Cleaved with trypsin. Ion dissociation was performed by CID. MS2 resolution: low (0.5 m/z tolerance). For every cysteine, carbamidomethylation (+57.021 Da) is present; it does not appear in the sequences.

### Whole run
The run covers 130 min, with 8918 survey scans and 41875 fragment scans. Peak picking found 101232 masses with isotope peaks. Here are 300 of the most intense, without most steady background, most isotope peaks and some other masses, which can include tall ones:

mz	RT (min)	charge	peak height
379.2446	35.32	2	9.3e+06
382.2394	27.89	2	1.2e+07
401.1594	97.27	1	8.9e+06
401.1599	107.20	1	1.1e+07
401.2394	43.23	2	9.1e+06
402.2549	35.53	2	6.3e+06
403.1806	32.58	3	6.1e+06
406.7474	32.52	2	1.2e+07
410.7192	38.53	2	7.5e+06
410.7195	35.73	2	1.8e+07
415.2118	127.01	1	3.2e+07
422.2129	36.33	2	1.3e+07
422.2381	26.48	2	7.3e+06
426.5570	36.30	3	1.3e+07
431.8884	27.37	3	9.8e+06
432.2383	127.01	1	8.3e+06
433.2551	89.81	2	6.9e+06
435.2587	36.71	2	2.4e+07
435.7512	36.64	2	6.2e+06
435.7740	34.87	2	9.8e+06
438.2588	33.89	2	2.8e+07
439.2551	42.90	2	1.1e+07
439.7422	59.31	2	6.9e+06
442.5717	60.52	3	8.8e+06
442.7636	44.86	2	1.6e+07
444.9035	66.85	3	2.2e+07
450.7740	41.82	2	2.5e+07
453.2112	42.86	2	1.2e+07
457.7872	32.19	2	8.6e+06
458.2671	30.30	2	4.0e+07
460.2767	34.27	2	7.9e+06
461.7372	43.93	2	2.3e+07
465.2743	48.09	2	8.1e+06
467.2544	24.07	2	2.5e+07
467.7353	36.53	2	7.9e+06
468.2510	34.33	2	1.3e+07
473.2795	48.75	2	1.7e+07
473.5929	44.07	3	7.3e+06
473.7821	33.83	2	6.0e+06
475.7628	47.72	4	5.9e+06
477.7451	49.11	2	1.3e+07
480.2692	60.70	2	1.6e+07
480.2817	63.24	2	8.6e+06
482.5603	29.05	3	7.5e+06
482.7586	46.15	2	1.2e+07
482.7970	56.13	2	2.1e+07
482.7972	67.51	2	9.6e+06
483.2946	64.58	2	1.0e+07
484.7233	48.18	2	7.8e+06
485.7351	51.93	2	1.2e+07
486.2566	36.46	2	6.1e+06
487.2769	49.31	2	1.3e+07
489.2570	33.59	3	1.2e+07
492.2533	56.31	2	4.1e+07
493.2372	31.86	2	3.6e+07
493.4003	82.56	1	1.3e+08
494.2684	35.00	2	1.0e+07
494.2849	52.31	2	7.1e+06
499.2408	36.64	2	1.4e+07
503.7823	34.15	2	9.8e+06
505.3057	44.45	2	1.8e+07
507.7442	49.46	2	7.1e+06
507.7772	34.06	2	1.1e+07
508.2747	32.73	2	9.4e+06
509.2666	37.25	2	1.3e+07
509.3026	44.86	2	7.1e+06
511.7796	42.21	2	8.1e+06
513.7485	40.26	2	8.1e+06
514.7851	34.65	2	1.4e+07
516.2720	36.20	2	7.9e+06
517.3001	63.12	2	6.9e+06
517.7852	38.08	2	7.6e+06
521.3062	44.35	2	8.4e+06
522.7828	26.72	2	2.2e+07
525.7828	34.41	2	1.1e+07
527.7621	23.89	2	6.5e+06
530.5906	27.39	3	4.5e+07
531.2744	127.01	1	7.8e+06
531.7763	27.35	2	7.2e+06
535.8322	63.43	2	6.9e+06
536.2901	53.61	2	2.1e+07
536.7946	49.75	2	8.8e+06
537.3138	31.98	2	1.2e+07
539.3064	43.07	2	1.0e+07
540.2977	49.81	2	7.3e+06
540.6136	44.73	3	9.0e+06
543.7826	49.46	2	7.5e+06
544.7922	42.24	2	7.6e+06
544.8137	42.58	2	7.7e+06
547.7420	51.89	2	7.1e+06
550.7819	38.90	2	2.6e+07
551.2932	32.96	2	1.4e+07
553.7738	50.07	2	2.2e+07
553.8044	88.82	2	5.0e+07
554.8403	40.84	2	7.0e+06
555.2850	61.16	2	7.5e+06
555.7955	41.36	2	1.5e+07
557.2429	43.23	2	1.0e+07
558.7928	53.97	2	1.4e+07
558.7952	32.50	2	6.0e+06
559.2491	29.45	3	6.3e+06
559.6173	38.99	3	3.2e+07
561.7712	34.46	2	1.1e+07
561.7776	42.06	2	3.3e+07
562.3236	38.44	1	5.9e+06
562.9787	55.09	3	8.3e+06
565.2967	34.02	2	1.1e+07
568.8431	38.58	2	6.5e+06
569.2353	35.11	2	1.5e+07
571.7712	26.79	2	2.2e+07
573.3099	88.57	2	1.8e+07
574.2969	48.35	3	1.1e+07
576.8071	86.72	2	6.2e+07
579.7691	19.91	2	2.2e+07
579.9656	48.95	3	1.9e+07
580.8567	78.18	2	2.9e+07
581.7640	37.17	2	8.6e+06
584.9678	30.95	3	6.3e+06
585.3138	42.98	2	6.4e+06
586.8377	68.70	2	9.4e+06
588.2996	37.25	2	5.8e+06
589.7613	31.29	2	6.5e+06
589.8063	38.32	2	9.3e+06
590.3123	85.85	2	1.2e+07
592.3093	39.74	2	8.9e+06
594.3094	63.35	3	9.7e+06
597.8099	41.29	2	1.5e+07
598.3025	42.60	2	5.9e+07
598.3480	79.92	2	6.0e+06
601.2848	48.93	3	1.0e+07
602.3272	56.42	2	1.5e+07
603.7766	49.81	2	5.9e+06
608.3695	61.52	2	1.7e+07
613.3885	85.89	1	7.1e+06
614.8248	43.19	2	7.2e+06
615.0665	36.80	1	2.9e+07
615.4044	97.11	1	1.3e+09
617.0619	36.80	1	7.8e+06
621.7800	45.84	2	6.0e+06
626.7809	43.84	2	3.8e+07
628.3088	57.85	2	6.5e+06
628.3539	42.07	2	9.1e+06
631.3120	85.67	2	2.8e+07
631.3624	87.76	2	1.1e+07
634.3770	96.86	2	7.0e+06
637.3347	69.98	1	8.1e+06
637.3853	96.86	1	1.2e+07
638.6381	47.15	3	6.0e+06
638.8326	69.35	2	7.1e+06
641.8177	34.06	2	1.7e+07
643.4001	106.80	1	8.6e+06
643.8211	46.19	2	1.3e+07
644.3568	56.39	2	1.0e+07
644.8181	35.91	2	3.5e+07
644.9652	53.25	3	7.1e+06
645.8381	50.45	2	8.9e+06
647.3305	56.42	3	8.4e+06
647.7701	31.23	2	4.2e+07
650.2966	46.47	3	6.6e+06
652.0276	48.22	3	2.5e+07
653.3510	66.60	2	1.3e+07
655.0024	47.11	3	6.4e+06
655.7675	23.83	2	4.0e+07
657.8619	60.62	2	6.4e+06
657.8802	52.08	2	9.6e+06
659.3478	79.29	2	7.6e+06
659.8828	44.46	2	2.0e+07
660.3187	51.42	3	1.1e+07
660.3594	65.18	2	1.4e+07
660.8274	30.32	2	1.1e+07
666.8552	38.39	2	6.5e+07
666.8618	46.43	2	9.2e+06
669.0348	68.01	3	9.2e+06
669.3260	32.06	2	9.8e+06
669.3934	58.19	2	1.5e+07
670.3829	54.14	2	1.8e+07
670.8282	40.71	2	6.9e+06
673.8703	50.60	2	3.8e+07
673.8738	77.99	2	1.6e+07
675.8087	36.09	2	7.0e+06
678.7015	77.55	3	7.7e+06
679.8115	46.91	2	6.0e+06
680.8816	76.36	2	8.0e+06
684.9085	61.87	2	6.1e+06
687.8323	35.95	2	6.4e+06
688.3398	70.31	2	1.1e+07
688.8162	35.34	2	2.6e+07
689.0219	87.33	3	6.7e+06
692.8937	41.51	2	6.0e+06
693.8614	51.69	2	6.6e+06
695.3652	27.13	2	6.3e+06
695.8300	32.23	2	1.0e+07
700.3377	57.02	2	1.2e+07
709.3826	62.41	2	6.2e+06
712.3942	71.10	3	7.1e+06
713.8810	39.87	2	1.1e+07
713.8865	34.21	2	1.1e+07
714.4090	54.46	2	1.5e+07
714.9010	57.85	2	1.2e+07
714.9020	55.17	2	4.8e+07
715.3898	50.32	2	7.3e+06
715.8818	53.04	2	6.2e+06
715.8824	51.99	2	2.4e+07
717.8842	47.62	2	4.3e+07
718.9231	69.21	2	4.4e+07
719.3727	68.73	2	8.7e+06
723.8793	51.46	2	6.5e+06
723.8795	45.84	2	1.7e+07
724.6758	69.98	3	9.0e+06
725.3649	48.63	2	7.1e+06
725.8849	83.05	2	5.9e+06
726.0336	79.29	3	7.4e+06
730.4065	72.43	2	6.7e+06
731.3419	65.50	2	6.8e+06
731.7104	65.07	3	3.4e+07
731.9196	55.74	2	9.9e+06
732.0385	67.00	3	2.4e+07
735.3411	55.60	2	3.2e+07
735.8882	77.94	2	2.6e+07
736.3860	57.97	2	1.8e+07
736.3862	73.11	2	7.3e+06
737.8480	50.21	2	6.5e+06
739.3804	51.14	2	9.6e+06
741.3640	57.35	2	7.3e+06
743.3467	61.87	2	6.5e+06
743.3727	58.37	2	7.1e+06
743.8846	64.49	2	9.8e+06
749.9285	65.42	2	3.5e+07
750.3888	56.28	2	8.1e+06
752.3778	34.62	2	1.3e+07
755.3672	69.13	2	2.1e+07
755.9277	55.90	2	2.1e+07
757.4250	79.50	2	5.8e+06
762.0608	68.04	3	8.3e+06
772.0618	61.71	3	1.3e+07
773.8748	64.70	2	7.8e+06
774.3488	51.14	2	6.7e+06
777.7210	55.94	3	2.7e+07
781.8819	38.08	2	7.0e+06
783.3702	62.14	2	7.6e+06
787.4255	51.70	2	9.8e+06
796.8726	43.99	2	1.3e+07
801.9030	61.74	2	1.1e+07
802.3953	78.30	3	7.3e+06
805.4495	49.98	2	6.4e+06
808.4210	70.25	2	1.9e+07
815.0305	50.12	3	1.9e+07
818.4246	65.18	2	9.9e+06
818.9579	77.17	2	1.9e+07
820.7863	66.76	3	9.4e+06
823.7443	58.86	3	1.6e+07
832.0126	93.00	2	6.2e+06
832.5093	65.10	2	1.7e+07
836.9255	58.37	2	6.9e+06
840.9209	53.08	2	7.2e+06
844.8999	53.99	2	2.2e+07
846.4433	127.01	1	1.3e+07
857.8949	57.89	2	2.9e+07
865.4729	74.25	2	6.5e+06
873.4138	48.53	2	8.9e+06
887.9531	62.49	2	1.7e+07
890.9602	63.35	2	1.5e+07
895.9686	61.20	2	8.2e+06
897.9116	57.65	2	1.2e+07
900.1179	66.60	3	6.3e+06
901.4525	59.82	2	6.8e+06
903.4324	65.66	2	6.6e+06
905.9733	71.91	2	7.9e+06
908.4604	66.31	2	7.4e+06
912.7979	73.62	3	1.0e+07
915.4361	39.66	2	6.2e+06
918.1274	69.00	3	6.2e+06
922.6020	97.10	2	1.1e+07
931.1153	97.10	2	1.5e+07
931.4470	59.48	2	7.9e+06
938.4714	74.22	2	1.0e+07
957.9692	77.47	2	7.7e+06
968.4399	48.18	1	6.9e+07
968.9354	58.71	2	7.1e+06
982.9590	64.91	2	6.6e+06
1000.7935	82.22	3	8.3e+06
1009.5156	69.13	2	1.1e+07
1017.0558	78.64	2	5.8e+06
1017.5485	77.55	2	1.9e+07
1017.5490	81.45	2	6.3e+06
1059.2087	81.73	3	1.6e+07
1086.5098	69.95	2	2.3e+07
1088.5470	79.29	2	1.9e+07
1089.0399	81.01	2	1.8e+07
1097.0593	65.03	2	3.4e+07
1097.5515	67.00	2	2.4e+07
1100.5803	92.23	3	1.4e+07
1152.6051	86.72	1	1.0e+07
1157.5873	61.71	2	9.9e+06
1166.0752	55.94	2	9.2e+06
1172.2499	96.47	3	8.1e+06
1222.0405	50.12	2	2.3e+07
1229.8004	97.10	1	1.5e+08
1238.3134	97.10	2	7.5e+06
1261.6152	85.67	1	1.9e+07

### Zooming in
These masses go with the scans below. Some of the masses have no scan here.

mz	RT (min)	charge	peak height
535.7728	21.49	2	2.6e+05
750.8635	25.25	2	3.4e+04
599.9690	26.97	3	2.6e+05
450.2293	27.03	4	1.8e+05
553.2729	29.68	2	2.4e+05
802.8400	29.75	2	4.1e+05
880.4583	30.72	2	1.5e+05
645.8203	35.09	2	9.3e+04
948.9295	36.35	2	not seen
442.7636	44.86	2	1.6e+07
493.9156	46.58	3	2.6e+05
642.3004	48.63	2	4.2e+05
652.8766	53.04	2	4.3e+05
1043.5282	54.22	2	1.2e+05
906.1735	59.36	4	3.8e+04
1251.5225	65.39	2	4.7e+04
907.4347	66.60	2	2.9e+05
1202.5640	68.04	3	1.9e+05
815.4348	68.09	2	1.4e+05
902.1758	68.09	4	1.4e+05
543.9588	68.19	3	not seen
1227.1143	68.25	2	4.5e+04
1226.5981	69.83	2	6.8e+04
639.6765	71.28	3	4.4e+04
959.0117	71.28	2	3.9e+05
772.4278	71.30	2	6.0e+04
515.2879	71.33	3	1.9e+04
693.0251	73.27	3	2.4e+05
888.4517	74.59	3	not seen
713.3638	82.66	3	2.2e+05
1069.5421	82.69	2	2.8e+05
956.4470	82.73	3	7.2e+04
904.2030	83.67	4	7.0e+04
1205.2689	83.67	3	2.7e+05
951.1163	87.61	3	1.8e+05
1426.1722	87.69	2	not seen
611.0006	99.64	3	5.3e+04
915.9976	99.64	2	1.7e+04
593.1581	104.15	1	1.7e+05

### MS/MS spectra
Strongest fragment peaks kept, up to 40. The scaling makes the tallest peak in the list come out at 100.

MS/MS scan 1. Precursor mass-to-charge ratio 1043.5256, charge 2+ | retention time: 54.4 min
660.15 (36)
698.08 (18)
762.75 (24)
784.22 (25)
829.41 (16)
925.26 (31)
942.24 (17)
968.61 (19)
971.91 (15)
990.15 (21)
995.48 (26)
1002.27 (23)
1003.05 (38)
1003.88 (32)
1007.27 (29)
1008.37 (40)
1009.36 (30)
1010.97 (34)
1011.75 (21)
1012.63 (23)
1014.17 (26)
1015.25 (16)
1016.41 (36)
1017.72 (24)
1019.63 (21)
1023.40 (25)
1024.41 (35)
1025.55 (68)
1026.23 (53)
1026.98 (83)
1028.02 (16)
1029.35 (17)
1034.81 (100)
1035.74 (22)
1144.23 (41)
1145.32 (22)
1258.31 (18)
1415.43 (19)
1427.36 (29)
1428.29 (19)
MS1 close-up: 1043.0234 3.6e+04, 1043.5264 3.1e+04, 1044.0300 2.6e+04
Matched peaks: no assignments
Peptide: none found

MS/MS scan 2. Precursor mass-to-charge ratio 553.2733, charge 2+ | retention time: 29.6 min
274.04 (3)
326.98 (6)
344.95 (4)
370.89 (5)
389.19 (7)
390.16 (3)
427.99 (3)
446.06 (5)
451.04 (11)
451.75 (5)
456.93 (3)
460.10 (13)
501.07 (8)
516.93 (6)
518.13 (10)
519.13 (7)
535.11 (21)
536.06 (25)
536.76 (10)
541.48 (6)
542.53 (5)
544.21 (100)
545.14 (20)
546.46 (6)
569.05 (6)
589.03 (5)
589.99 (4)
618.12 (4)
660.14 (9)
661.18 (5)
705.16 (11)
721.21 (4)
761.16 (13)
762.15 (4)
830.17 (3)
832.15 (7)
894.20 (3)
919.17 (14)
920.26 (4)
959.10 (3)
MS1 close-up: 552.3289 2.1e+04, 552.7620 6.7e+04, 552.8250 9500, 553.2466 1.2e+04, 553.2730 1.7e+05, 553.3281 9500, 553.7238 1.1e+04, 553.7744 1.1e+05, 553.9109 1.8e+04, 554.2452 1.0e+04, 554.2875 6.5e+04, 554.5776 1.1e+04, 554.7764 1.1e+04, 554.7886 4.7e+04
Matched peaks: 389.19 [y3 +LEK], 460.10 [y4 +A], 589.03 [y5 +E], 660.14 [y6 +A], 761.16 [y7 +T], 832.15 [y8 +A], 919.17 [y9 +S], 274.04 [b3 +DAS], 344.95 [b4 +A], 446.06 [b5 +T], 516.93 [b6 +A], 830.17 [b9 +EAL], 959.10 [b10 +E], 451.04 [y9-H2O^2+], 326.98 [b4-H2O], 427.99 [b5-H2O], 618.12 [a7], 544.21 [p-H2O^2+], 661.18 [y6 isotope], 762.15 [y7 isotope], 920.26 [y9 isotope]
Peptide: DASATAEALEK
Estimated confidence: 0.99

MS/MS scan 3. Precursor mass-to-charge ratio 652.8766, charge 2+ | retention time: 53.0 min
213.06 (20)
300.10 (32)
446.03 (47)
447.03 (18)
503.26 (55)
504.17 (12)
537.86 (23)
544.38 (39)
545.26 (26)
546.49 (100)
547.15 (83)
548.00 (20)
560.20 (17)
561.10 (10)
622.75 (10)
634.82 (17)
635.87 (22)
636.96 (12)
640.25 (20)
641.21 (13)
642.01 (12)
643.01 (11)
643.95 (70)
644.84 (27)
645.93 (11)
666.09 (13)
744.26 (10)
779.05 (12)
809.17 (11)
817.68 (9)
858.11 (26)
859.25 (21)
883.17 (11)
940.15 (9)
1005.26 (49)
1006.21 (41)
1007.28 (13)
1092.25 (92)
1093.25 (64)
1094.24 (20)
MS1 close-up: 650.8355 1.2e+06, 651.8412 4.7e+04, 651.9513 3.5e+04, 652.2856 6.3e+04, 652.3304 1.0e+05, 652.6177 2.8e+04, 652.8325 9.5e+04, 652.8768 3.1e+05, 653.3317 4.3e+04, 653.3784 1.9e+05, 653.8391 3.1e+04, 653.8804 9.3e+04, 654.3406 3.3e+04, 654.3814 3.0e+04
Matched peaks: 547.15 [y5], 809.17 [y7 +YV], 1005.26 [y9 +PV], 503.26 [y9^2+], 546.49 [y10^2+ +S], 213.06 [b2 +VI], 300.10 [b3 +S], 643.95 [p-H2O^2+], 548.00 [y5 isotope]
Peptide: VISPVYVSLAEK
Estimated confidence: 0.90

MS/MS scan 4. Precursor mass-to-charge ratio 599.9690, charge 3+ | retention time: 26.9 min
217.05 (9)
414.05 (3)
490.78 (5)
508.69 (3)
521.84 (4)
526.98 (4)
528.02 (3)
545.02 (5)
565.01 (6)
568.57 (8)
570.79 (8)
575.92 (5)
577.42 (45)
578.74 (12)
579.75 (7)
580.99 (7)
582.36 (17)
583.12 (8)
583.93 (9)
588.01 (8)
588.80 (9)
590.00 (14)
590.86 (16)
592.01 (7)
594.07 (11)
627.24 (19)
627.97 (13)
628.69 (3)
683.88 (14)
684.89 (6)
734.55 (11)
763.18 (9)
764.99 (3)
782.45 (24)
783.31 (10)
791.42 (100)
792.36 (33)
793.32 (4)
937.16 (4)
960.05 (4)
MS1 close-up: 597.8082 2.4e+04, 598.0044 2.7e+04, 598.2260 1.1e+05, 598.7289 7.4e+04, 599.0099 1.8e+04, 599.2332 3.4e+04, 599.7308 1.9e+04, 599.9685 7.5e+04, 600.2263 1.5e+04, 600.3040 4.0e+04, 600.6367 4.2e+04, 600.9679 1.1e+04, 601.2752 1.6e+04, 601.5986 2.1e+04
Matched peaks: 490.78 [y9^2+], 570.79 [y10^2+ +C], 627.24 [y11^2+ +L], 683.88 [y12^2+ +I], 734.55 [y13^2+ +T], 763.18 [y14^2+ +G], 791.42 [y15^2+ +G], 217.05 [b2 +SE], 782.45 [y15-H2O^2+], 594.07 [p-H2O^3+]
Peptide: SEGGTILCGGSRPEHLK
Estimated confidence: 0.99

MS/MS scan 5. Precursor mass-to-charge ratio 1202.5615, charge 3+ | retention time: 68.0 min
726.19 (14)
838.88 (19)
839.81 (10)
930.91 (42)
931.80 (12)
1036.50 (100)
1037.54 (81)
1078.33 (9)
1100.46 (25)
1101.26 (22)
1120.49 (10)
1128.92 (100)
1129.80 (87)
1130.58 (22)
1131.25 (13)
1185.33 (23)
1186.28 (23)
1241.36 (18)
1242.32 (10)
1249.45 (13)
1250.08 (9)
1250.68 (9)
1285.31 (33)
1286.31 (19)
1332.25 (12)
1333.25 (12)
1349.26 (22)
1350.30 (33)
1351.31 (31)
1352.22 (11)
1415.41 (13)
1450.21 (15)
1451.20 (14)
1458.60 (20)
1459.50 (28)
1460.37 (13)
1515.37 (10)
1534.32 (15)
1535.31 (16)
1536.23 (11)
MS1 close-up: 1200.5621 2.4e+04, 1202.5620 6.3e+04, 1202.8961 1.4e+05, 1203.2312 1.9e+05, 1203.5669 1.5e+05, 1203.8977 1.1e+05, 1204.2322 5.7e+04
Matched peaks: 1450.21 [y12], 930.91 [y16^2+], 1036.50 [y18^2+ +PN], 1100.46 [y19^2+ +K], 1128.92 [y20^2+ +G], 1185.33 [y21^2+ +I], 1249.45 [y22^2+ +Q], 1285.31 [y23^2+ +A], 1350.30 [y24^2+ +M], 1415.41 [y25^2+ +E], 1458.60 [y26^2+ +S], 1515.37 [y27^2+ +L], 1349.26 [b12], 1534.32 [b14 +GK], 1078.33 [b20^2+], 1332.25 [b12-NH3], 1451.20 [y12 isotope], 1535.31 [b14 isotope]
Peptide: FLDNSLSEMAQIGKPNPSPEPQETCAICCLAK
Estimated confidence: 0.90

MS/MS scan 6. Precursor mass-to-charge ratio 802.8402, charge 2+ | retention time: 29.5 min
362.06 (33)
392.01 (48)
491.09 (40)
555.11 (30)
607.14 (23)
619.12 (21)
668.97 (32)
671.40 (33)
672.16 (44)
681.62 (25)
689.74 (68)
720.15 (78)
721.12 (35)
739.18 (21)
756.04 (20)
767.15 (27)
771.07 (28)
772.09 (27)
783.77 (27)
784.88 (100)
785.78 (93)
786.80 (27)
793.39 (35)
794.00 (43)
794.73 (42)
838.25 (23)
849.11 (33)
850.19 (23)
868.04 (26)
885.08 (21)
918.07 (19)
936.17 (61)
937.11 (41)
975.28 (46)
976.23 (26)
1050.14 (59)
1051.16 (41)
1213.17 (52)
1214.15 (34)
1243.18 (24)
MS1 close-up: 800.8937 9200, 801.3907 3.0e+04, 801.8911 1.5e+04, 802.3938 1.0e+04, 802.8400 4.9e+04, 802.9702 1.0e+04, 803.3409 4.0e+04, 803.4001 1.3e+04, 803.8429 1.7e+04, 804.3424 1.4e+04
Matched peaks: 362.06 [y3 +SQK], 491.09 [y4 +E], 619.12 [y5 +Q], 720.15 [y6 +T], 849.11 [y7 +E], 936.17 [y8 +S], 1050.14 [y9 +N], 1213.17 [y10 +Y], 607.14 [y10^2+], 392.01 [b3 +DFE], 555.11 [b4 +Y], 668.97 [b5 +N], 756.04 [b6 +S], 885.08 [b7 +E], 1243.18 [b10 +TQE], 918.07 [y8-H2O], 739.18 [b6-NH3], 868.04 [b7-NH3], 794.00 [p-H2O^2+], 721.12 [y6 isotope], 850.19 [y7 isotope], 937.11 [y8 isotope], 1051.16 [y9 isotope], 1214.15 [y10 isotope]
Peptide: DFEYNSETQESQK
Estimated confidence: 0.99

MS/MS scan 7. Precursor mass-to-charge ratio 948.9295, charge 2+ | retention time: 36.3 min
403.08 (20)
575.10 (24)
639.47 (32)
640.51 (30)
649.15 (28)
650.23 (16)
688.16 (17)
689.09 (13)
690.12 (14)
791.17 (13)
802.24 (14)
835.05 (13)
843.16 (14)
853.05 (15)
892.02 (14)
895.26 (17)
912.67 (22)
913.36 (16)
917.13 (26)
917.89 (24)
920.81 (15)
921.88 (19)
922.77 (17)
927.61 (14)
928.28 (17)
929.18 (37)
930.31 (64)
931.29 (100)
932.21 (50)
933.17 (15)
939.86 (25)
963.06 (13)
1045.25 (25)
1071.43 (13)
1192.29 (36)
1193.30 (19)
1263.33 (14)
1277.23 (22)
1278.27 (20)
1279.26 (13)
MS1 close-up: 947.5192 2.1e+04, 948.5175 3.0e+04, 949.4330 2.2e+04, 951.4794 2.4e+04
Matched peaks: 688.16 [y6]
Peptide: ASNVTGGNLCM(ox)SDSLEPK with an M+1 precursor
Estimated confidence: 0.25
Alternatives: GGLTCMWQCGGVGMARR, probability 0.20; anything else, probability 0.55
Different peptides fit this precursor.

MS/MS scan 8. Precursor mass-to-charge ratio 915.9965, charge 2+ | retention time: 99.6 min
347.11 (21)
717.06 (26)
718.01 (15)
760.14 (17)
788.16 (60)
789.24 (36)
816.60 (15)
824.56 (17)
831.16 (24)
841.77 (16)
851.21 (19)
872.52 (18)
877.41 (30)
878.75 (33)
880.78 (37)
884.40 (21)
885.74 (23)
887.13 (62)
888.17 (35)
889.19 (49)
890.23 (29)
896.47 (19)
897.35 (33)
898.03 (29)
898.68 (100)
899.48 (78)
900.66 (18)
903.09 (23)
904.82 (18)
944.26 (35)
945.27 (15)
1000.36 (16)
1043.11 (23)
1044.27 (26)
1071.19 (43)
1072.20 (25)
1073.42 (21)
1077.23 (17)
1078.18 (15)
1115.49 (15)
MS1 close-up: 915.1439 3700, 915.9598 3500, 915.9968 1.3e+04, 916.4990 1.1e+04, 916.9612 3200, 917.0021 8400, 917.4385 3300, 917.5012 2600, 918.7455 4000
Matched peaks: 347.11 [y3 +AEK], 717.06 [y6 +QEI], 788.16 [y7 +A], 887.13 [y8 +V], 1000.36 [y9 +L], 1071.19 [y10 +A], 760.14 [b7], 831.16 [b8 +A], 944.26 [b9 +L], 718.01 [y6 isotope], 789.24 [y7 isotope], 888.17 [y8 isotope], 945.27 [b9 isotope], 1072.20 [y10 isotope]
Peptide: VALDDFVALVAQEIAEK
Estimated confidence: 0.90

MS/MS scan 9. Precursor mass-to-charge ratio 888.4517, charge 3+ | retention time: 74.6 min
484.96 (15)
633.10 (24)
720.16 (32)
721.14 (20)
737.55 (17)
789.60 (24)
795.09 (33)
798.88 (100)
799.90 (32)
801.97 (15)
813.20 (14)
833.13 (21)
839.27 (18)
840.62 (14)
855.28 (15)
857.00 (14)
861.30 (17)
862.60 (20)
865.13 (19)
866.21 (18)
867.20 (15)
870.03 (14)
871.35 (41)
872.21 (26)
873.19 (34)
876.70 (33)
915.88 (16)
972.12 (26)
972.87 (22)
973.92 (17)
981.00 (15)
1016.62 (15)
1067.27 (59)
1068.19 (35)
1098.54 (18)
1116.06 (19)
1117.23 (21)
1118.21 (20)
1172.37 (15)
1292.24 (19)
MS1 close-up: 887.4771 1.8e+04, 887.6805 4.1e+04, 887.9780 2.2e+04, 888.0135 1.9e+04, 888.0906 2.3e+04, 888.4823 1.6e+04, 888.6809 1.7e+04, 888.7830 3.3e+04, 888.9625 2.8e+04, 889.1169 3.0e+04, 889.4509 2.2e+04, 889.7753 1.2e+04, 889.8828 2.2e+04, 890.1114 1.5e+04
Matched peaks: 633.10 [y5], 720.16 [y6 +S], 833.13 [y7 +L], 798.88 [y14^2+], 876.70 [y16^2+ +GV], 484.96 [b9^2+], 1067.27 [b10 +V], 801.97 [b15^2+], 915.88 [b17^2+ +DI], 972.87 [b18^2+ +L], 839.27 [y15-H2O^2+], 1068.19 [b10 isotope]
Peptide: VVNALREEGVPFGSFDILSDDEVR
Estimated confidence: 0.75
Alternatives: anything else, probability 0.25

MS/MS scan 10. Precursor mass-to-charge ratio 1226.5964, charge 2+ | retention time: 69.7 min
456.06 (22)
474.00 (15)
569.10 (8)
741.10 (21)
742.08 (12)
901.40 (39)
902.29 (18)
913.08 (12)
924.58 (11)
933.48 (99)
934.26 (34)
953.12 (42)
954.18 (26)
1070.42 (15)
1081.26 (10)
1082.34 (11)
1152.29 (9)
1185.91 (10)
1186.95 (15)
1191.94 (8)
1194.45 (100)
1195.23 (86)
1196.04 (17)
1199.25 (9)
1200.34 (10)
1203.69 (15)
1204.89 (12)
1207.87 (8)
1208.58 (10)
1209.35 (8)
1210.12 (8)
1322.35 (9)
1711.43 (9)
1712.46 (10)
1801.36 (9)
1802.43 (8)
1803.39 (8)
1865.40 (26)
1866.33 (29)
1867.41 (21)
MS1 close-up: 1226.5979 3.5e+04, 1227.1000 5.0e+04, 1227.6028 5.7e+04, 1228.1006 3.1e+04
Matched peaks: 953.12 [y8], 1081.26 [y9 +K], 1152.29 [y10 +A], 1322.35 [y12 +GL], 933.48 [y17^2+], 474.00 [b4], 456.06 [b4-H2O], 569.10 [b5-H2O], 741.10 [y6 or b7], 1711.43 [y15 or b16], 954.18 [y8 isotope]
Peptide: (pyro)-QFNTIPGLM(ox)EGLAKPDYATCVK
Estimated confidence: 0.90

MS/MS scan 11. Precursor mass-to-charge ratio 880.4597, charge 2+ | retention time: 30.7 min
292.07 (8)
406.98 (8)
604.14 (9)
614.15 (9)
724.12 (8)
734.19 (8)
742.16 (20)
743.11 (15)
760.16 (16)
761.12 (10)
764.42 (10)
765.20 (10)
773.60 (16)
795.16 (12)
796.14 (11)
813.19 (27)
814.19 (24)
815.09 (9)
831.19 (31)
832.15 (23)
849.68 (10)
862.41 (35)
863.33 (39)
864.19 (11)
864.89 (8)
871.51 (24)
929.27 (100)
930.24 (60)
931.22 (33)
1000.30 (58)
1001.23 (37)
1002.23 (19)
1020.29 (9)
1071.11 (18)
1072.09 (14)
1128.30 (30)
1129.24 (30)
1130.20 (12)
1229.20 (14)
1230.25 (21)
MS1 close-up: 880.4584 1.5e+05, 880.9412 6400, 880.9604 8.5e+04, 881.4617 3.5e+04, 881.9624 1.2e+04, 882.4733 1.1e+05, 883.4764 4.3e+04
Matched peaks: 604.14 [y6], 929.27 [y9 +PVE], 1000.30 [y10 +A], 1128.30 [y12 +GA], 760.16 [b8], 831.19 [b9 +A], 614.15 [b6-H2O], 742.16 [b8-H2O], 813.19 [b9-H2O], 871.51 [p-H2O^2+], 761.12 [b8 isotope], 930.24 [y9 isotope], 1001.23 [y10 isotope]
Peptide: LTSQTTGAAPVEGETVAK
Estimated confidence: 0.90

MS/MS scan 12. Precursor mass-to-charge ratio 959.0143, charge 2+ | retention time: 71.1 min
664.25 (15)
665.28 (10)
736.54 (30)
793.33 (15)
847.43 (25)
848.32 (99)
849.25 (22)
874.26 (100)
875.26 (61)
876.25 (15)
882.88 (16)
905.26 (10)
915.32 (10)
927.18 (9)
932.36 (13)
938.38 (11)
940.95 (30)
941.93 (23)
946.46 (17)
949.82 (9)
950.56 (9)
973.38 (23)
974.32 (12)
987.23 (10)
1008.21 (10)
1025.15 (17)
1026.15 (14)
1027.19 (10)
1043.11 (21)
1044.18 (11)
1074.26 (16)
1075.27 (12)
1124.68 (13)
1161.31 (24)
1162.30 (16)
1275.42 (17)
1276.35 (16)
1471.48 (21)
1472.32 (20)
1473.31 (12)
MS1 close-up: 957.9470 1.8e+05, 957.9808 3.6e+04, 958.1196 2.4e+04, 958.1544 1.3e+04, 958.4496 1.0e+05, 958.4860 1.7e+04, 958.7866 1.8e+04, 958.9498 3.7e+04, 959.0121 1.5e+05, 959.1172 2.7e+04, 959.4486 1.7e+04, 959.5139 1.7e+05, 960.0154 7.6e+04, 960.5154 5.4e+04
Matched peaks: 664.25 [y6], 874.26 [y8 +PI], 973.38 [y9 +V], 1074.26 [y10 +T], 1161.31 [y11 +S], 1275.42 [y12 +N], 1471.48 [y14 +PV], 736.54 [y14^2+], 793.33 [y15^2+ +N], 1043.11 [b10], 927.18 [b9-NH3], 1025.15 [b10-H2O], 949.82 [p-H2O^2+], 875.26 [y8 isotope], 974.32 [y9 isotope], 1044.18 [b10 isotope], 1075.27 [y10 isotope], 1162.30 [y11 isotope], 1276.35 [y12 isotope], 1472.32 [y14 isotope]
Peptide: MISNPVNSTVPIAAEVFK
Estimated confidence: 0.90

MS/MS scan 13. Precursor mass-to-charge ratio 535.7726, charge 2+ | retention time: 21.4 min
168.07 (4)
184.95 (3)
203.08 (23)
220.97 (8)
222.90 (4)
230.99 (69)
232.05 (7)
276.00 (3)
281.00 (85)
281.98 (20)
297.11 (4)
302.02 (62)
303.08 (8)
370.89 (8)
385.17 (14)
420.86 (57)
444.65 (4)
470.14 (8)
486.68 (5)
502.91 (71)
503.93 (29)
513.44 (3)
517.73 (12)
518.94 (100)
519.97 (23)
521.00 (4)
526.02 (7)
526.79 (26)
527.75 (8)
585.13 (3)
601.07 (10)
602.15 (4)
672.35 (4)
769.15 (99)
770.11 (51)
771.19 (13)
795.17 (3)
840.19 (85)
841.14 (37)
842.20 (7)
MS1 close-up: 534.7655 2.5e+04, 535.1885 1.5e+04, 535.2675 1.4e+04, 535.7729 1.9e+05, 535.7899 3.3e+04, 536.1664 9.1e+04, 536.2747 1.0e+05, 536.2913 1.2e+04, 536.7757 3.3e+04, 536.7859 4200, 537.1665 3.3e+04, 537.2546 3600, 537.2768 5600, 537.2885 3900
Matched peaks: 276.00 [y2 +EK], 601.07 [y5 +PVE], 769.15 [y7 +PA], 385.17 [y7^2+], 840.19 [y8 +A], 420.86 [y8^2+], 230.99 [b2 +TE], 302.02 [b3 +A], 470.14 [b5 +PA], 795.17 [b8 +PVE], 203.08 [a2], 370.89 [a4], 526.79 [p-H2O^2+], 602.15 [y5 isotope], 770.11 [y7 isotope], 841.14 [y8 isotope]
Peptide: TEAPAPVEEK
Estimated confidence: 0.99

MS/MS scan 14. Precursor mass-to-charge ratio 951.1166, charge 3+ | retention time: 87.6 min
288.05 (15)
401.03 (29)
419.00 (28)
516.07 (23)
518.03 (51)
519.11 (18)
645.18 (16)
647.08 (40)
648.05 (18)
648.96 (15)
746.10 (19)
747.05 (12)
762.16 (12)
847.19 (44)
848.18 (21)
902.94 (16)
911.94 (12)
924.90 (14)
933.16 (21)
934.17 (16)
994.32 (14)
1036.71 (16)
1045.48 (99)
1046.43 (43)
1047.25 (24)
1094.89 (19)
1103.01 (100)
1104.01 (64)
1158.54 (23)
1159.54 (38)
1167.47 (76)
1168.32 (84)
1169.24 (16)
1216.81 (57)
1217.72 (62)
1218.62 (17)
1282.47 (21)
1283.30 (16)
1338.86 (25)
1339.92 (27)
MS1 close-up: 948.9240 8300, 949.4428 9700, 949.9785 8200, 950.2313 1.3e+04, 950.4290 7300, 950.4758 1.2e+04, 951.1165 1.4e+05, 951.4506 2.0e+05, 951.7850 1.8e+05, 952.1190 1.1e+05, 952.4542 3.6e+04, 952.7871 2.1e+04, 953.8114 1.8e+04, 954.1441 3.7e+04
Matched peaks: 288.05 [y2 +IR], 401.03 [y3 +I], 516.07 [y4 +D], 645.18 [y5 +E], 746.10 [y6 +T], 847.19 [y7 +T], 1045.48 [y18^2+], 1103.01 [y19^2+ +D], 1167.47 [y20^2+ +E], 419.00 [b4], 518.03 [b5 +V], 647.08 [b6 +E], 762.16 [b7 +D], 902.94 [b16^2+], 1168.32 [b21^2+], 1338.86 [b24^2+ +DII], 1158.54 [y20-H2O^2+], 1094.89 [b20-H2O^2+], 1159.54 [b21-H2O^2+], 1216.81 [y21^2+ or b22-H2O^2+], 1282.47 [b23^2+ or y22^2+], 519.11 [b5 isotope], 648.05 [b6 isotope], 747.05 [y6 isotope], 848.18 [y7 isotope]
Peptide: (ac)-ASSMVEDPNFQEDQLASLTTEDIIR
Estimated confidence: 0.90

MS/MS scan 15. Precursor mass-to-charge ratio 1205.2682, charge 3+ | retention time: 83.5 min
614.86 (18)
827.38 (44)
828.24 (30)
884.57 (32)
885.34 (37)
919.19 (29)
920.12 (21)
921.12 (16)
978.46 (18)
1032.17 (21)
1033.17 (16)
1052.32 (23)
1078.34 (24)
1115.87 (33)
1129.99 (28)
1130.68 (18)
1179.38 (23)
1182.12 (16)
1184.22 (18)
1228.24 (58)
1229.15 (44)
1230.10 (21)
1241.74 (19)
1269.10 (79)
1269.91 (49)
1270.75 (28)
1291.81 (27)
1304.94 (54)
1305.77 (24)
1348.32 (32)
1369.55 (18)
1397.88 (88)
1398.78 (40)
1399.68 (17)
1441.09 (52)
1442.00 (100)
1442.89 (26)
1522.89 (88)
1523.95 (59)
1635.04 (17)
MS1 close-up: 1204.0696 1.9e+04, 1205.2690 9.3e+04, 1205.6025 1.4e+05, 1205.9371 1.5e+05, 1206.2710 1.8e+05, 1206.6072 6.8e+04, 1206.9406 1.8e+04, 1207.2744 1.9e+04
Matched peaks: 919.19 [y9], 614.86 [y12^2+ +PVL], 827.38 [y16^2+], 885.34 [y17^2+ +D], 1115.87 [y20^2+ +QFW], 1269.10 [y23^2+ +GSY], 1304.94 [y24^2+ +A], 1369.55 [y25^2+ +E], 1397.88 [y26^2+ +G], 1522.89 [y28^2+ +YS], 1129.99 [y31^3+ +TEL], 1291.81 [b23^2+], 1348.32 [b24^2+ +L], 978.46 [y18^2+ or a9], 1441.09 [y27^2+ or b26^2+], 1635.04 [b29^2+ or y30-H2O^2+], 920.12 [y9 isotope]
Peptide: LITELYSGEAGSYQFWDPSKLPVLGECNIGAAK
Estimated confidence: 0.90

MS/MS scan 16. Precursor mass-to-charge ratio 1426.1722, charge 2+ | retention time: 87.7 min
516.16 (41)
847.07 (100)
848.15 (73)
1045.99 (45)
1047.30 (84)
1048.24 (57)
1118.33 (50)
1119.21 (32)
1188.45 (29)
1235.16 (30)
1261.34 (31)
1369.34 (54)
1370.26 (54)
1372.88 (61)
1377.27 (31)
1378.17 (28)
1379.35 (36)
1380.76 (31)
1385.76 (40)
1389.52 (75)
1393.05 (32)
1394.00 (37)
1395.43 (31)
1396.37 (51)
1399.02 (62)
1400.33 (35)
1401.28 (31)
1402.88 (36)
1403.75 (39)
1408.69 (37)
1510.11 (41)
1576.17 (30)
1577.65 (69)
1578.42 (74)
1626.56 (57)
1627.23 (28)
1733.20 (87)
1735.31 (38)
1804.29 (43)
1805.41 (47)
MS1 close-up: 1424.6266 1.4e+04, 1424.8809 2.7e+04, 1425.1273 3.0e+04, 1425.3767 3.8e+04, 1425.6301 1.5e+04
Matched peaks: 516.16 [y4], 847.07 [y7 +TTE], 1047.30 [y9 +SL], 1118.33 [y10 +A], 1369.34 [y24^2+], 1377.27 [b12], 1048.24 [y9 isotope], 1119.21 [y10 isotope], 1378.17 [b12 isotope]
Peptide: (ac)-ASSMVEDPNFQEDQLASLTTEDIIR
Estimated confidence: 0.90

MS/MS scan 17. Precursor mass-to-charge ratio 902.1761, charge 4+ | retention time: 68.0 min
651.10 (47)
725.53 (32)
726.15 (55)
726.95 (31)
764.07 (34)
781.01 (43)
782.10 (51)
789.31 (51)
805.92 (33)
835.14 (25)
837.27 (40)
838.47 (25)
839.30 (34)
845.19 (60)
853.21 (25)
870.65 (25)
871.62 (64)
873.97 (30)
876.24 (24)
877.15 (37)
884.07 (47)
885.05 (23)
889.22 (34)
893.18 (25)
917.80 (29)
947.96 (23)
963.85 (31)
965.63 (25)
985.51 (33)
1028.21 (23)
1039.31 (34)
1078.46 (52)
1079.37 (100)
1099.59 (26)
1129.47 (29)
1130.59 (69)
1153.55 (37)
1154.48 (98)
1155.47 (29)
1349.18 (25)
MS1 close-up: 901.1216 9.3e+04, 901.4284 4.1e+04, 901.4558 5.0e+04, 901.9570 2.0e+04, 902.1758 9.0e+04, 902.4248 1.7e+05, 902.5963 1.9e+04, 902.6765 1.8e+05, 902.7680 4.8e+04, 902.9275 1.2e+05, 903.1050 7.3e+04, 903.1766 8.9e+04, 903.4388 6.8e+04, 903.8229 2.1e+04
Matched peaks: 651.10 [y5], 835.14 [y7 +AI], 1129.47 [y20^2+], 965.63 [b18^2+], 1078.46 [b20^2+ +PE]
Peptide: FLDNSLSEMAQIGKPNPSPEPQETCAICCLAK
Estimated confidence: 0.90

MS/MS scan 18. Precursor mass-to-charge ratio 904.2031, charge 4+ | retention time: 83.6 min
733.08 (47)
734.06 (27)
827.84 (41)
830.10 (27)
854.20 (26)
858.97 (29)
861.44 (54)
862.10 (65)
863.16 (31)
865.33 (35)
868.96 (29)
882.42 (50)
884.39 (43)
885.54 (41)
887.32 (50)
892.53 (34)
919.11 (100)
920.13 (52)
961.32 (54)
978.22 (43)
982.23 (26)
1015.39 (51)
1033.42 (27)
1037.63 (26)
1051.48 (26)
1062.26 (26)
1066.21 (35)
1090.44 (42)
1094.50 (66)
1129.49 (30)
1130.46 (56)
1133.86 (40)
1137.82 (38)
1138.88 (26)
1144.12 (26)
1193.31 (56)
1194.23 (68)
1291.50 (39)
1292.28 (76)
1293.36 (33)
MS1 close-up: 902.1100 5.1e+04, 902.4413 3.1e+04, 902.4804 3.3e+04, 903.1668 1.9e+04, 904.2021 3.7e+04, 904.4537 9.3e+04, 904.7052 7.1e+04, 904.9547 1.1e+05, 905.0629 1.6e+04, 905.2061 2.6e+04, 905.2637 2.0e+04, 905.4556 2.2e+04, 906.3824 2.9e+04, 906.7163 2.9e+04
Matched peaks: 862.10 [y8], 919.11 [y9 +G], 1051.48 [y19^2+], 1193.31 [b21^2+], 1291.50 [b23^2+ +PV], 733.08 [y7 or b6], 863.16 [y8 isotope], 920.13 [y9 isotope]
Peptide: LITELYSGEAGSYQFWDPSKLPVLGECNIGAAK
Estimated confidence: 0.90

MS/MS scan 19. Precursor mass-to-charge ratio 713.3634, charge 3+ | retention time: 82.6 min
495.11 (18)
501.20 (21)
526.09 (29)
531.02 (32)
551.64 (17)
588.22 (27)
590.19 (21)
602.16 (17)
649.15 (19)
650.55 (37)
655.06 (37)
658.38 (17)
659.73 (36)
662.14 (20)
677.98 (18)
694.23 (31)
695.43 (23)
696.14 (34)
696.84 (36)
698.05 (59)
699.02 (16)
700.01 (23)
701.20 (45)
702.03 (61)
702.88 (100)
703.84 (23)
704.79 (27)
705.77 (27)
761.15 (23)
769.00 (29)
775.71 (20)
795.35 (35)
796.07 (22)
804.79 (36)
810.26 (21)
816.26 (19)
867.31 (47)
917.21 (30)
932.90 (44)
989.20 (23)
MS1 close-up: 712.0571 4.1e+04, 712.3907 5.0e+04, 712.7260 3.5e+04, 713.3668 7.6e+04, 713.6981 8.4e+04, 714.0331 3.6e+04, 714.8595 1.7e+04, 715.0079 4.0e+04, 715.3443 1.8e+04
Matched peaks: 501.20 [y4], 588.22 [y5 +S], 816.26 [y7 +VE], 655.06 [y12^2+], 769.00 [y14^2+ +ID], 804.79 [y15^2+ +A], 531.02 [b5], 602.16 [b6 +A], 917.21 [b9 +IDS], 662.14 [b13^2+], 775.71 [b15^2+ +VE], 932.90 [b18^2+ +SLI], 810.26 [b16-H2O^2+]
Peptide: SSLGWAIDSNFGSVESLIQK
Estimated confidence: 0.90

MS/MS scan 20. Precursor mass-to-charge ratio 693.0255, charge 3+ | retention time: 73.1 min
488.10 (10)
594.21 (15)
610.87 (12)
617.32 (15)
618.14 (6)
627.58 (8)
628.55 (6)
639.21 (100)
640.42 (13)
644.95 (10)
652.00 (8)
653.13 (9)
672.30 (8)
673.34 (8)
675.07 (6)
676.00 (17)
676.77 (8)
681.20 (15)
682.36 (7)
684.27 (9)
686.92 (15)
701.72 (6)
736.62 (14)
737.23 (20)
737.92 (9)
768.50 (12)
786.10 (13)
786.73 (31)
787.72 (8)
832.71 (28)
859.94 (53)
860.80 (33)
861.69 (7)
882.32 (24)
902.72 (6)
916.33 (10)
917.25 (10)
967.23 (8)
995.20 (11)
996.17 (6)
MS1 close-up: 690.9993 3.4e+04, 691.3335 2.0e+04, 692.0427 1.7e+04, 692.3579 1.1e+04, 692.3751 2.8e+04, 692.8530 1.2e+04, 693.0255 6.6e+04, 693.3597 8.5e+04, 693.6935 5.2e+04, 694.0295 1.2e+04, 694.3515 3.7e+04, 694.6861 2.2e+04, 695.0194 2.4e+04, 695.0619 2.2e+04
Matched peaks: 594.21 [y10^2+], 652.00 [y11^2+ +D], 737.23 [y13^2+ +VA], 786.73 [y14^2+ +V], 859.94 [y15^2+ +F], 967.23 [y17^2+ +TL], 681.20 [b13^2+]
Peptide: SGTLFVVADYGHLDLLNDK
Estimated confidence: 0.99

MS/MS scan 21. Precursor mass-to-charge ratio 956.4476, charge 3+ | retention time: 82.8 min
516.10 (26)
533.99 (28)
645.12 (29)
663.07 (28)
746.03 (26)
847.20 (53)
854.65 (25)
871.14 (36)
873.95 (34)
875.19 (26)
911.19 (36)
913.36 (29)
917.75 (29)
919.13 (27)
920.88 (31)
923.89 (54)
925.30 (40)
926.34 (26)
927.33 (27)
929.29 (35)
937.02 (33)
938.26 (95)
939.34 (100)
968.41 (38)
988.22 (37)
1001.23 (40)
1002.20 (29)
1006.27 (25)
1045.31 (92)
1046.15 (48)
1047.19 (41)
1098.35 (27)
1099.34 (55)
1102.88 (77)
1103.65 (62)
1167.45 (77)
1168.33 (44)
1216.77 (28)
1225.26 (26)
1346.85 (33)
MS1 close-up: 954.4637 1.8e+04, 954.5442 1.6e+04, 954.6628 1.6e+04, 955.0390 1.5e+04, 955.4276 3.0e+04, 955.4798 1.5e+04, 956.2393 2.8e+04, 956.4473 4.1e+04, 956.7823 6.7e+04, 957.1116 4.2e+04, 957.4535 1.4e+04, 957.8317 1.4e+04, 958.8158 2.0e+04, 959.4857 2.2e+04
Compared with scan 14, this peptide measures about 15.99 Da heavier. Recurring here: scan 14's y4, y5, y7, y18^2+, y19^2+ and y20^2+. Moved by the same mass, divided by the ion's charge: that scan's b5 to 533.99, b6 to 663.07, b16^2+ to 911.19, b24^2+ to 1346.85.
Matched peaks: 516.10 [y4], 645.12 [y5 +E], 847.20 [y7 +TT], 1045.31 [y18^2+], 1102.88 [y19^2+ +D], 1167.45 [y20^2+ +E], 1216.77 [y21^2+ +V], 533.99 [b5], 663.07 [b6 +E], 911.19 [b16^2+], 1346.85 [b24^2+]
Peptide: (ac)-ASSM(ox)VEDPNFQEDQLASLTTEDIIR
Estimated confidence: 0.90

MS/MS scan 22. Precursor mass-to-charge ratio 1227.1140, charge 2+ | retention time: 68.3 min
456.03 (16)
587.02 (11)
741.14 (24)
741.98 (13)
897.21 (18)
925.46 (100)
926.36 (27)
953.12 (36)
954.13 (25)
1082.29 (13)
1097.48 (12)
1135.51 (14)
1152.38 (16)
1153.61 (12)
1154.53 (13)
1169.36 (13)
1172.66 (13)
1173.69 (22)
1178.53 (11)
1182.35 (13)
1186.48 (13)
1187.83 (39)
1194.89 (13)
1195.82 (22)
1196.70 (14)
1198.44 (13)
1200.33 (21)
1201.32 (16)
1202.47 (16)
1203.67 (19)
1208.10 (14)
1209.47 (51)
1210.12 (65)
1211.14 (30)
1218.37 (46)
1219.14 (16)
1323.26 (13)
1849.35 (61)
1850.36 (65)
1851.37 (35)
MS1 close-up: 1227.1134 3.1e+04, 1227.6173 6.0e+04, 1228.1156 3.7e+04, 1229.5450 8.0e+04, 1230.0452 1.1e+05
Matched peaks: 953.12 [y8], 1152.38 [y10 +AK], 925.46 [y17^2+], 1135.51 [y10-NH3], 587.02 [b5-NH3], 741.14 [y6 or b7-NH3], 1218.37 [p-H2O^2+], 954.13 [y8 isotope]
Peptide: QFNTIPGLMEGLAKPDYATCVK
Estimated confidence: 0.60
Alternatives: anything else, probability 0.40

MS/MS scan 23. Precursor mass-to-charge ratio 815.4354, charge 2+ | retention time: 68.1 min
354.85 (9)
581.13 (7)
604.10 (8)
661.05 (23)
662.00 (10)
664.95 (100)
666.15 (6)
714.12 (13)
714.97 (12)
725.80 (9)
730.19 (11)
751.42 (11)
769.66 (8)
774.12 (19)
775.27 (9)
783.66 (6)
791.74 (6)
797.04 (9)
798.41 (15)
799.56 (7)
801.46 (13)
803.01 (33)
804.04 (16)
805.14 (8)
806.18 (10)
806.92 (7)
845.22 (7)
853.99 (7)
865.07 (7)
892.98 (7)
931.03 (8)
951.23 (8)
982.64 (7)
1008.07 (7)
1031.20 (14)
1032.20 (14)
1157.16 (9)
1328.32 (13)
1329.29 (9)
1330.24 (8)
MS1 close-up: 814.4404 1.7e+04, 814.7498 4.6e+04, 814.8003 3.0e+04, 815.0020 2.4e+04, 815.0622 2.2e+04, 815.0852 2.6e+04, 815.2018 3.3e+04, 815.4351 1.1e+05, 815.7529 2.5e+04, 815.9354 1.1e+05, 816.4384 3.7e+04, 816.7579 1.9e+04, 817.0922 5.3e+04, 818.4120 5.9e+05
Matched peaks: 604.10 [y5], 661.05 [y6 +G], 774.12 [y7 +I], 845.22 [y8 +A], 1031.20 [y9 +W], 1328.32 [y12 +PSI], 664.95 [y12^2+], 714.12 [y13^2+ +V], 581.13 [b6-H2O], 951.23 [b9-H2O], 806.18 [p-H2O^2+], 662.00 [y6 isotope], 775.27 [y7 isotope], 1329.29 [y12 isotope]
Peptide: TTVPSIWAIGDVTNR
Estimated confidence: 0.99

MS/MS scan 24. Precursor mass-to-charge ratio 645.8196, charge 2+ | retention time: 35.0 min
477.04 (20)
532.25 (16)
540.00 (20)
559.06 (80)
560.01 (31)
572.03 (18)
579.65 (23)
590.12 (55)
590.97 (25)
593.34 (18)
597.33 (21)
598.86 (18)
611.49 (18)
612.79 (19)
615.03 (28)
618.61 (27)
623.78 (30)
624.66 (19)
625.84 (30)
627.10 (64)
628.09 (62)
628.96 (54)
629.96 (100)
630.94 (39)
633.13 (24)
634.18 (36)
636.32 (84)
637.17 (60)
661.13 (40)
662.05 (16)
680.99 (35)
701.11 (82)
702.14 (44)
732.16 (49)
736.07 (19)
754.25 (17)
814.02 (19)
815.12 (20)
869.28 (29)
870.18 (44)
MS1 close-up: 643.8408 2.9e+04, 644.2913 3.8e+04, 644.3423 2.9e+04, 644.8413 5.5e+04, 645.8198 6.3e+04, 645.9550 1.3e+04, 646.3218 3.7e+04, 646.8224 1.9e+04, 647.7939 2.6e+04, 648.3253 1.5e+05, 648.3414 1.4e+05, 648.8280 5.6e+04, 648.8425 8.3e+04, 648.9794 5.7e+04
Matched peaks: 559.06 [y5], 701.11 [y7 +AA], 477.04 [b4], 590.12 [b5 +I], 661.13 [b6 +A], 732.16 [b7 +A], 633.13 [a6], 572.03 [b5-H2O or y11^2+], 560.01 [y5 isotope], 590.97 [b5 isotope], 662.05 [b6 isotope], 702.14 [y7 isotope]
Peptide: FEEAIAAPASER
Estimated confidence: 0.90

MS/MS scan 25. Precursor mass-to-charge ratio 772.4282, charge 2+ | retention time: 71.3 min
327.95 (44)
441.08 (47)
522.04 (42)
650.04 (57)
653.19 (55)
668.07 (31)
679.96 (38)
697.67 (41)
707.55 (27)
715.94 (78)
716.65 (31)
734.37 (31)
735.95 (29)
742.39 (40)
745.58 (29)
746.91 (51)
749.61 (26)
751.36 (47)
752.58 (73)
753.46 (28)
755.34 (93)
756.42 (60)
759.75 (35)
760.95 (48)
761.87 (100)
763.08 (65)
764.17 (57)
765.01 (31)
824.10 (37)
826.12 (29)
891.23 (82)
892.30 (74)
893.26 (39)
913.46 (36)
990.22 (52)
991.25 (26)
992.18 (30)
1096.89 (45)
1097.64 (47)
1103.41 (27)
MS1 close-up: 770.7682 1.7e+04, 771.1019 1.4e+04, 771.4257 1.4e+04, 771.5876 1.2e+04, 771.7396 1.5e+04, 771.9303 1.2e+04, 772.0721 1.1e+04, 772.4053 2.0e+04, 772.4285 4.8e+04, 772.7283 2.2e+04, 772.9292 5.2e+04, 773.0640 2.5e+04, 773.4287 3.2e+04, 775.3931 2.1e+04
Matched peaks: 522.04 [y4], 650.04 [y5 +Q], 891.23 [y7 +QI], 990.22 [y8 +V], 1103.41 [y9 +L], 715.94 [y12^2+ +PDD], 441.08 [b4], 653.19 [b6 +LV], 991.25 [y8 isotope]
Peptide: IPDDLVQIQAYIR
Estimated confidence: 0.99

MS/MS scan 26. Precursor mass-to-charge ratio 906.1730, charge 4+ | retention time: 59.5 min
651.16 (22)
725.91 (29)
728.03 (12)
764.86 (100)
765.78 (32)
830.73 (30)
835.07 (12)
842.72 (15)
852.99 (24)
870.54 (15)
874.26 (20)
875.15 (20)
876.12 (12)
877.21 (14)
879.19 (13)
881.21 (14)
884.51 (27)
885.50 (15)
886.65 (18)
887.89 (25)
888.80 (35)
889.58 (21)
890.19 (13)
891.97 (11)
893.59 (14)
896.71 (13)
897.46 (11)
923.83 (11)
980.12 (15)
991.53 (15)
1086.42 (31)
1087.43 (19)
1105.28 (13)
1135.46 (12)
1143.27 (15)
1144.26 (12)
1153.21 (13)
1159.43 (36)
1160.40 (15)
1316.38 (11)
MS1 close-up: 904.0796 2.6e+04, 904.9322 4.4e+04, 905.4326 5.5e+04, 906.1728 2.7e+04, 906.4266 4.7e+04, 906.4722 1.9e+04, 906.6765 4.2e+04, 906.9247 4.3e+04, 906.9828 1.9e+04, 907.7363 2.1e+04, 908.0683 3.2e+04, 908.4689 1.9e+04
Matched peaks: 651.16 [y5], 725.91 [y12^2+], 1086.42 [b20^2+], 1135.46 [b21^2+ +P]
Peptide: FLDNSLSEM(ox)AQIGKPNPSPEPQETCAICCLAK
Estimated confidence: 0.60
Alternatives: anything else, probability 0.40

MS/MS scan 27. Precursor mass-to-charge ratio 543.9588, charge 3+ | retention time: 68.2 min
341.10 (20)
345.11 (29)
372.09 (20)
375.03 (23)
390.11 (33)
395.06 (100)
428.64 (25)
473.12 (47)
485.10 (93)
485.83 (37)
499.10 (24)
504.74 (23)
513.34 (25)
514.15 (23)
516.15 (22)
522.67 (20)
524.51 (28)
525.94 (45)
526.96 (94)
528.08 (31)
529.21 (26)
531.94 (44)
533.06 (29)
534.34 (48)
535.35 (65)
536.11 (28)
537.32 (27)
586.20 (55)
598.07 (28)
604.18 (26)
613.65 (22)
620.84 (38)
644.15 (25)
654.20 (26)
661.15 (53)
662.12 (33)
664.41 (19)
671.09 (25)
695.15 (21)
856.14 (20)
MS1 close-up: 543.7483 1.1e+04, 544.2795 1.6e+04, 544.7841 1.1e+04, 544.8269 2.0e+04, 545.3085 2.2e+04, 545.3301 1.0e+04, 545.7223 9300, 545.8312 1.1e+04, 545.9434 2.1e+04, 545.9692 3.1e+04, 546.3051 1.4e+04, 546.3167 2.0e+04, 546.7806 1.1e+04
Matched peaks: 390.11 [y3 +TNR], 604.18 [y5 +DV], 661.15 [y6 +G], 516.15 [y9^2+ +WAI], 856.14 [b8], 428.64 [b8^2+], 485.10 [b9^2+ +I], 620.84 [b12^2+ +GDV], 671.09 [b13^2+ +T], 372.09 [y3-H2O], 644.15 [y6-NH3], 504.74 [b10-H2O^2+]
Peptide: TTVPSIWAIGDVTNR
Estimated confidence: 0.99

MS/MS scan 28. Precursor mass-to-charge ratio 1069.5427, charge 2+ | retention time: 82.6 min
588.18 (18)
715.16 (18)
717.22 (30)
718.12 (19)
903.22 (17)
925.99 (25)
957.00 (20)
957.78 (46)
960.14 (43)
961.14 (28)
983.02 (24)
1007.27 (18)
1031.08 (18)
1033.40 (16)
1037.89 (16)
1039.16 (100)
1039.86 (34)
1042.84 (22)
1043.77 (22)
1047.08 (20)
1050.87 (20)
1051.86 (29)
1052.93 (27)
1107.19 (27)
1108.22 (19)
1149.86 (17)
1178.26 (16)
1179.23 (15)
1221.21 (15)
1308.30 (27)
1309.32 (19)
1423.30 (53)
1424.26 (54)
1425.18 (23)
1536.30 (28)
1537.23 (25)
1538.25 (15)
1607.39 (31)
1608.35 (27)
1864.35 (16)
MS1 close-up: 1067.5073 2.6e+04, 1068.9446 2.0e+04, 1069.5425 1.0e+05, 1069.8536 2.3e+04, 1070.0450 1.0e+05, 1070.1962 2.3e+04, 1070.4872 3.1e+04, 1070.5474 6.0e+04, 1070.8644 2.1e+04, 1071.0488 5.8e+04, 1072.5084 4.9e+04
Matched peaks: 588.18 [y5], 717.22 [y6 +E], 903.22 [y8 +SV], 960.14 [y9 +G], 1107.19 [y10 +F], 1221.21 [y11 +N], 1308.30 [y12 +S], 1423.30 [y13 +D], 1536.30 [y14 +I], 1607.39 [y15 +A], 925.99 [y17^2+ +GW], 715.16 [b7], 1031.08 [b10 +DSN], 1178.26 [b11 +F], 961.14 [y9 isotope], 1108.22 [y10 isotope], 1179.23 [b11 isotope], 1309.32 [y12 isotope], 1424.26 [y13 isotope], 1537.23 [y14 isotope], 1608.35 [y15 isotope]
Peptide: SSLGWAIDSNFGSVESLIQK
Estimated confidence: 0.99

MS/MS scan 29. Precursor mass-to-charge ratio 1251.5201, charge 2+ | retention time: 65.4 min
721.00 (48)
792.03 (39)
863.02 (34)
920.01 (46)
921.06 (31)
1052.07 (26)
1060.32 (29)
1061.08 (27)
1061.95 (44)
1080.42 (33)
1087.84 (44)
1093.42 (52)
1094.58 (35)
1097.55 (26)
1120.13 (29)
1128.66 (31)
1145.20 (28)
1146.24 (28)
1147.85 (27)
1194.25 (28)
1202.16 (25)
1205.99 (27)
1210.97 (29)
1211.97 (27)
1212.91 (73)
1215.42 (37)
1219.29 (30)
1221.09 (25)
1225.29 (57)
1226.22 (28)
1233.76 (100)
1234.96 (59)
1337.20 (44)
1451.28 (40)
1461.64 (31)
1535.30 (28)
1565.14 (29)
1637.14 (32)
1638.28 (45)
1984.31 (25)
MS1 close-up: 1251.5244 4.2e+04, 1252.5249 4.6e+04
Matched peaks: 721.00 [y7], 792.03 [y8 +A], 863.02 [y9 +A], 920.01 [y10 +G], 1087.84 [y21^2+], 1194.25 [y23^2+ +LV], 1052.07 [b9], 921.06 [y10 isotope]
Peptide: DLVDIM(ox)YGENGPDFGAASDGDGDR
Estimated confidence: 0.90

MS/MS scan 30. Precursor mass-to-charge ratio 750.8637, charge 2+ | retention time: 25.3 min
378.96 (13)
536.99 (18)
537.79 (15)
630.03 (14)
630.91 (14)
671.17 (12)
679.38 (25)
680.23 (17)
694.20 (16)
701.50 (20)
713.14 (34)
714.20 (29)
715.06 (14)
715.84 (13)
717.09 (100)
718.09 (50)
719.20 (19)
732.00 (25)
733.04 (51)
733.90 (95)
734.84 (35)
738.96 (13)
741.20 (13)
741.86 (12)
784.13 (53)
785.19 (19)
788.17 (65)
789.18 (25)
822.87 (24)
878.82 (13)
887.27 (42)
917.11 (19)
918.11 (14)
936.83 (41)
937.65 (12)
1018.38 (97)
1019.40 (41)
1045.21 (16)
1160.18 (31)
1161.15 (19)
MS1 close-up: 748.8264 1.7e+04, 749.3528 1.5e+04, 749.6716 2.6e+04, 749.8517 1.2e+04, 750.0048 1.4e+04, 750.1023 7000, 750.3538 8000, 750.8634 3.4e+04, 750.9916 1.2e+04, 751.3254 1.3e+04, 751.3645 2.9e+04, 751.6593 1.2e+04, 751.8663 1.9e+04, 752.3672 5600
Matched peaks: 717.09 [y7], 788.17 [y8 +A], 917.11 [y9 +E], 1045.21 [y10 +Q], 1160.18 [y11 +D], 630.03 [y12^2+ +V], 713.14 [b7], 784.13 [b8 +A], 741.86 [p-H2O^2+], 718.09 [y7 isotope], 785.19 [b8 isotope], 789.18 [y8 isotope], 918.11 [y9 isotope], 1161.15 [y11 isotope]
Peptide: AAVVDQEAPEASGEK
Estimated confidence: 0.99

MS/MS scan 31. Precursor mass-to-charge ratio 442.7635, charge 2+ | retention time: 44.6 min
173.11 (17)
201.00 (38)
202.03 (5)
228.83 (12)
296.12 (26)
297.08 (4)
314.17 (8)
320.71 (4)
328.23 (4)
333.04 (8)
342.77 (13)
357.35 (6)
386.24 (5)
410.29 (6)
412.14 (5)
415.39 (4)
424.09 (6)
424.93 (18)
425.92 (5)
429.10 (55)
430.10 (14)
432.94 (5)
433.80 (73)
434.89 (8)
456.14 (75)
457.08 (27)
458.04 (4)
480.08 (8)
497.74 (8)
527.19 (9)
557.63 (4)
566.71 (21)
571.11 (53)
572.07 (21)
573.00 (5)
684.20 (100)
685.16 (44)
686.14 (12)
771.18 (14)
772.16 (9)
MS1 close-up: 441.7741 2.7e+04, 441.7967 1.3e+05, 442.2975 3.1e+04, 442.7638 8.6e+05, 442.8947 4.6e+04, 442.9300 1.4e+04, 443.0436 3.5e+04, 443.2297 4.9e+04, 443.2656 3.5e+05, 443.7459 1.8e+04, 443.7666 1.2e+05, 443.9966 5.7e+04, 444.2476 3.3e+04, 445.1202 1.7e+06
Matched peaks: no assignments
Peptide: unidentified

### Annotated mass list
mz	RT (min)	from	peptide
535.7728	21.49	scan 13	TEAPAPVEEK
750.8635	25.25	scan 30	AAVVDQEAPEASGEK
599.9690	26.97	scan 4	SEGGTILCGGSRPEHLK
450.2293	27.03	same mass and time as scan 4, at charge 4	SEGGTILCGGSRPEHLK
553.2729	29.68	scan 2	DASATAEALEK
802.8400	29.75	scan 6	DFEYNSETQESQK
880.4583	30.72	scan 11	LTSQTTGAAPVEGETVAK
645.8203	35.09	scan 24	FEEAIAAPASER
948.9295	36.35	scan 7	ASNVTGGNLCM(ox)SDSLEPK with an M+1 precursor (only a guess)
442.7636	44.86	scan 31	not assigned
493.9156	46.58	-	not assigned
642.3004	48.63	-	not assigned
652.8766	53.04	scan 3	VISPVYVSLAEK
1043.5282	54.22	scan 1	not assigned
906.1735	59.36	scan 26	FLDNSLSEM(ox)AQIGKPNPSPEPQETCAICCLAK (uncertain)
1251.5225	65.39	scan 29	DLVDIM(ox)YGENGPDFGAASDGDGDR
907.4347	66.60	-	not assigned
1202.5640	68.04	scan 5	FLDNSLSEMAQIGKPNPSPEPQETCAICCLAK
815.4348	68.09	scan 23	TTVPSIWAIGDVTNR
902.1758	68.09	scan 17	FLDNSLSEMAQIGKPNPSPEPQETCAICCLAK
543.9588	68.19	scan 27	TTVPSIWAIGDVTNR
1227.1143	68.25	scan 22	QFNTIPGLMEGLAKPDYATCVK (uncertain)
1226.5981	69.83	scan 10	(pyro)-QFNTIPGLM(ox)EGLAKPDYATCVK
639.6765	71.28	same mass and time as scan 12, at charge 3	MISNPVNSTVPIAAEVFK
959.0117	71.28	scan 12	MISNPVNSTVPIAAEVFK
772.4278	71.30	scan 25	IPDDLVQIQAYIR
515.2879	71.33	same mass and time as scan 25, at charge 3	IPDDLVQIQAYIR
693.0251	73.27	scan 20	SGTLFVVADYGHLDLLNDK
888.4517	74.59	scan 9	VVNALREEGVPFGSFDILSDDEVR (uncertain)
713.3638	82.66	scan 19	SSLGWAIDSNFGSVESLIQK
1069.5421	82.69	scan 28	SSLGWAIDSNFGSVESLIQK
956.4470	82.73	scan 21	(ac)-ASSM(ox)VEDPNFQEDQLASLTTEDIIR
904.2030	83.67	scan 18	LITELYSGEAGSYQFWDPSKLPVLGECNIGAAK
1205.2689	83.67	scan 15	LITELYSGEAGSYQFWDPSKLPVLGECNIGAAK
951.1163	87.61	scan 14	(ac)-ASSMVEDPNFQEDQLASLTTEDIIR
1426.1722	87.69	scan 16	(ac)-ASSMVEDPNFQEDQLASLTTEDIIR
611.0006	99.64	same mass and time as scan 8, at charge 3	VALDDFVALVAQEIAEK
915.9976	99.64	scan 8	VALDDFVALVAQEIAEK
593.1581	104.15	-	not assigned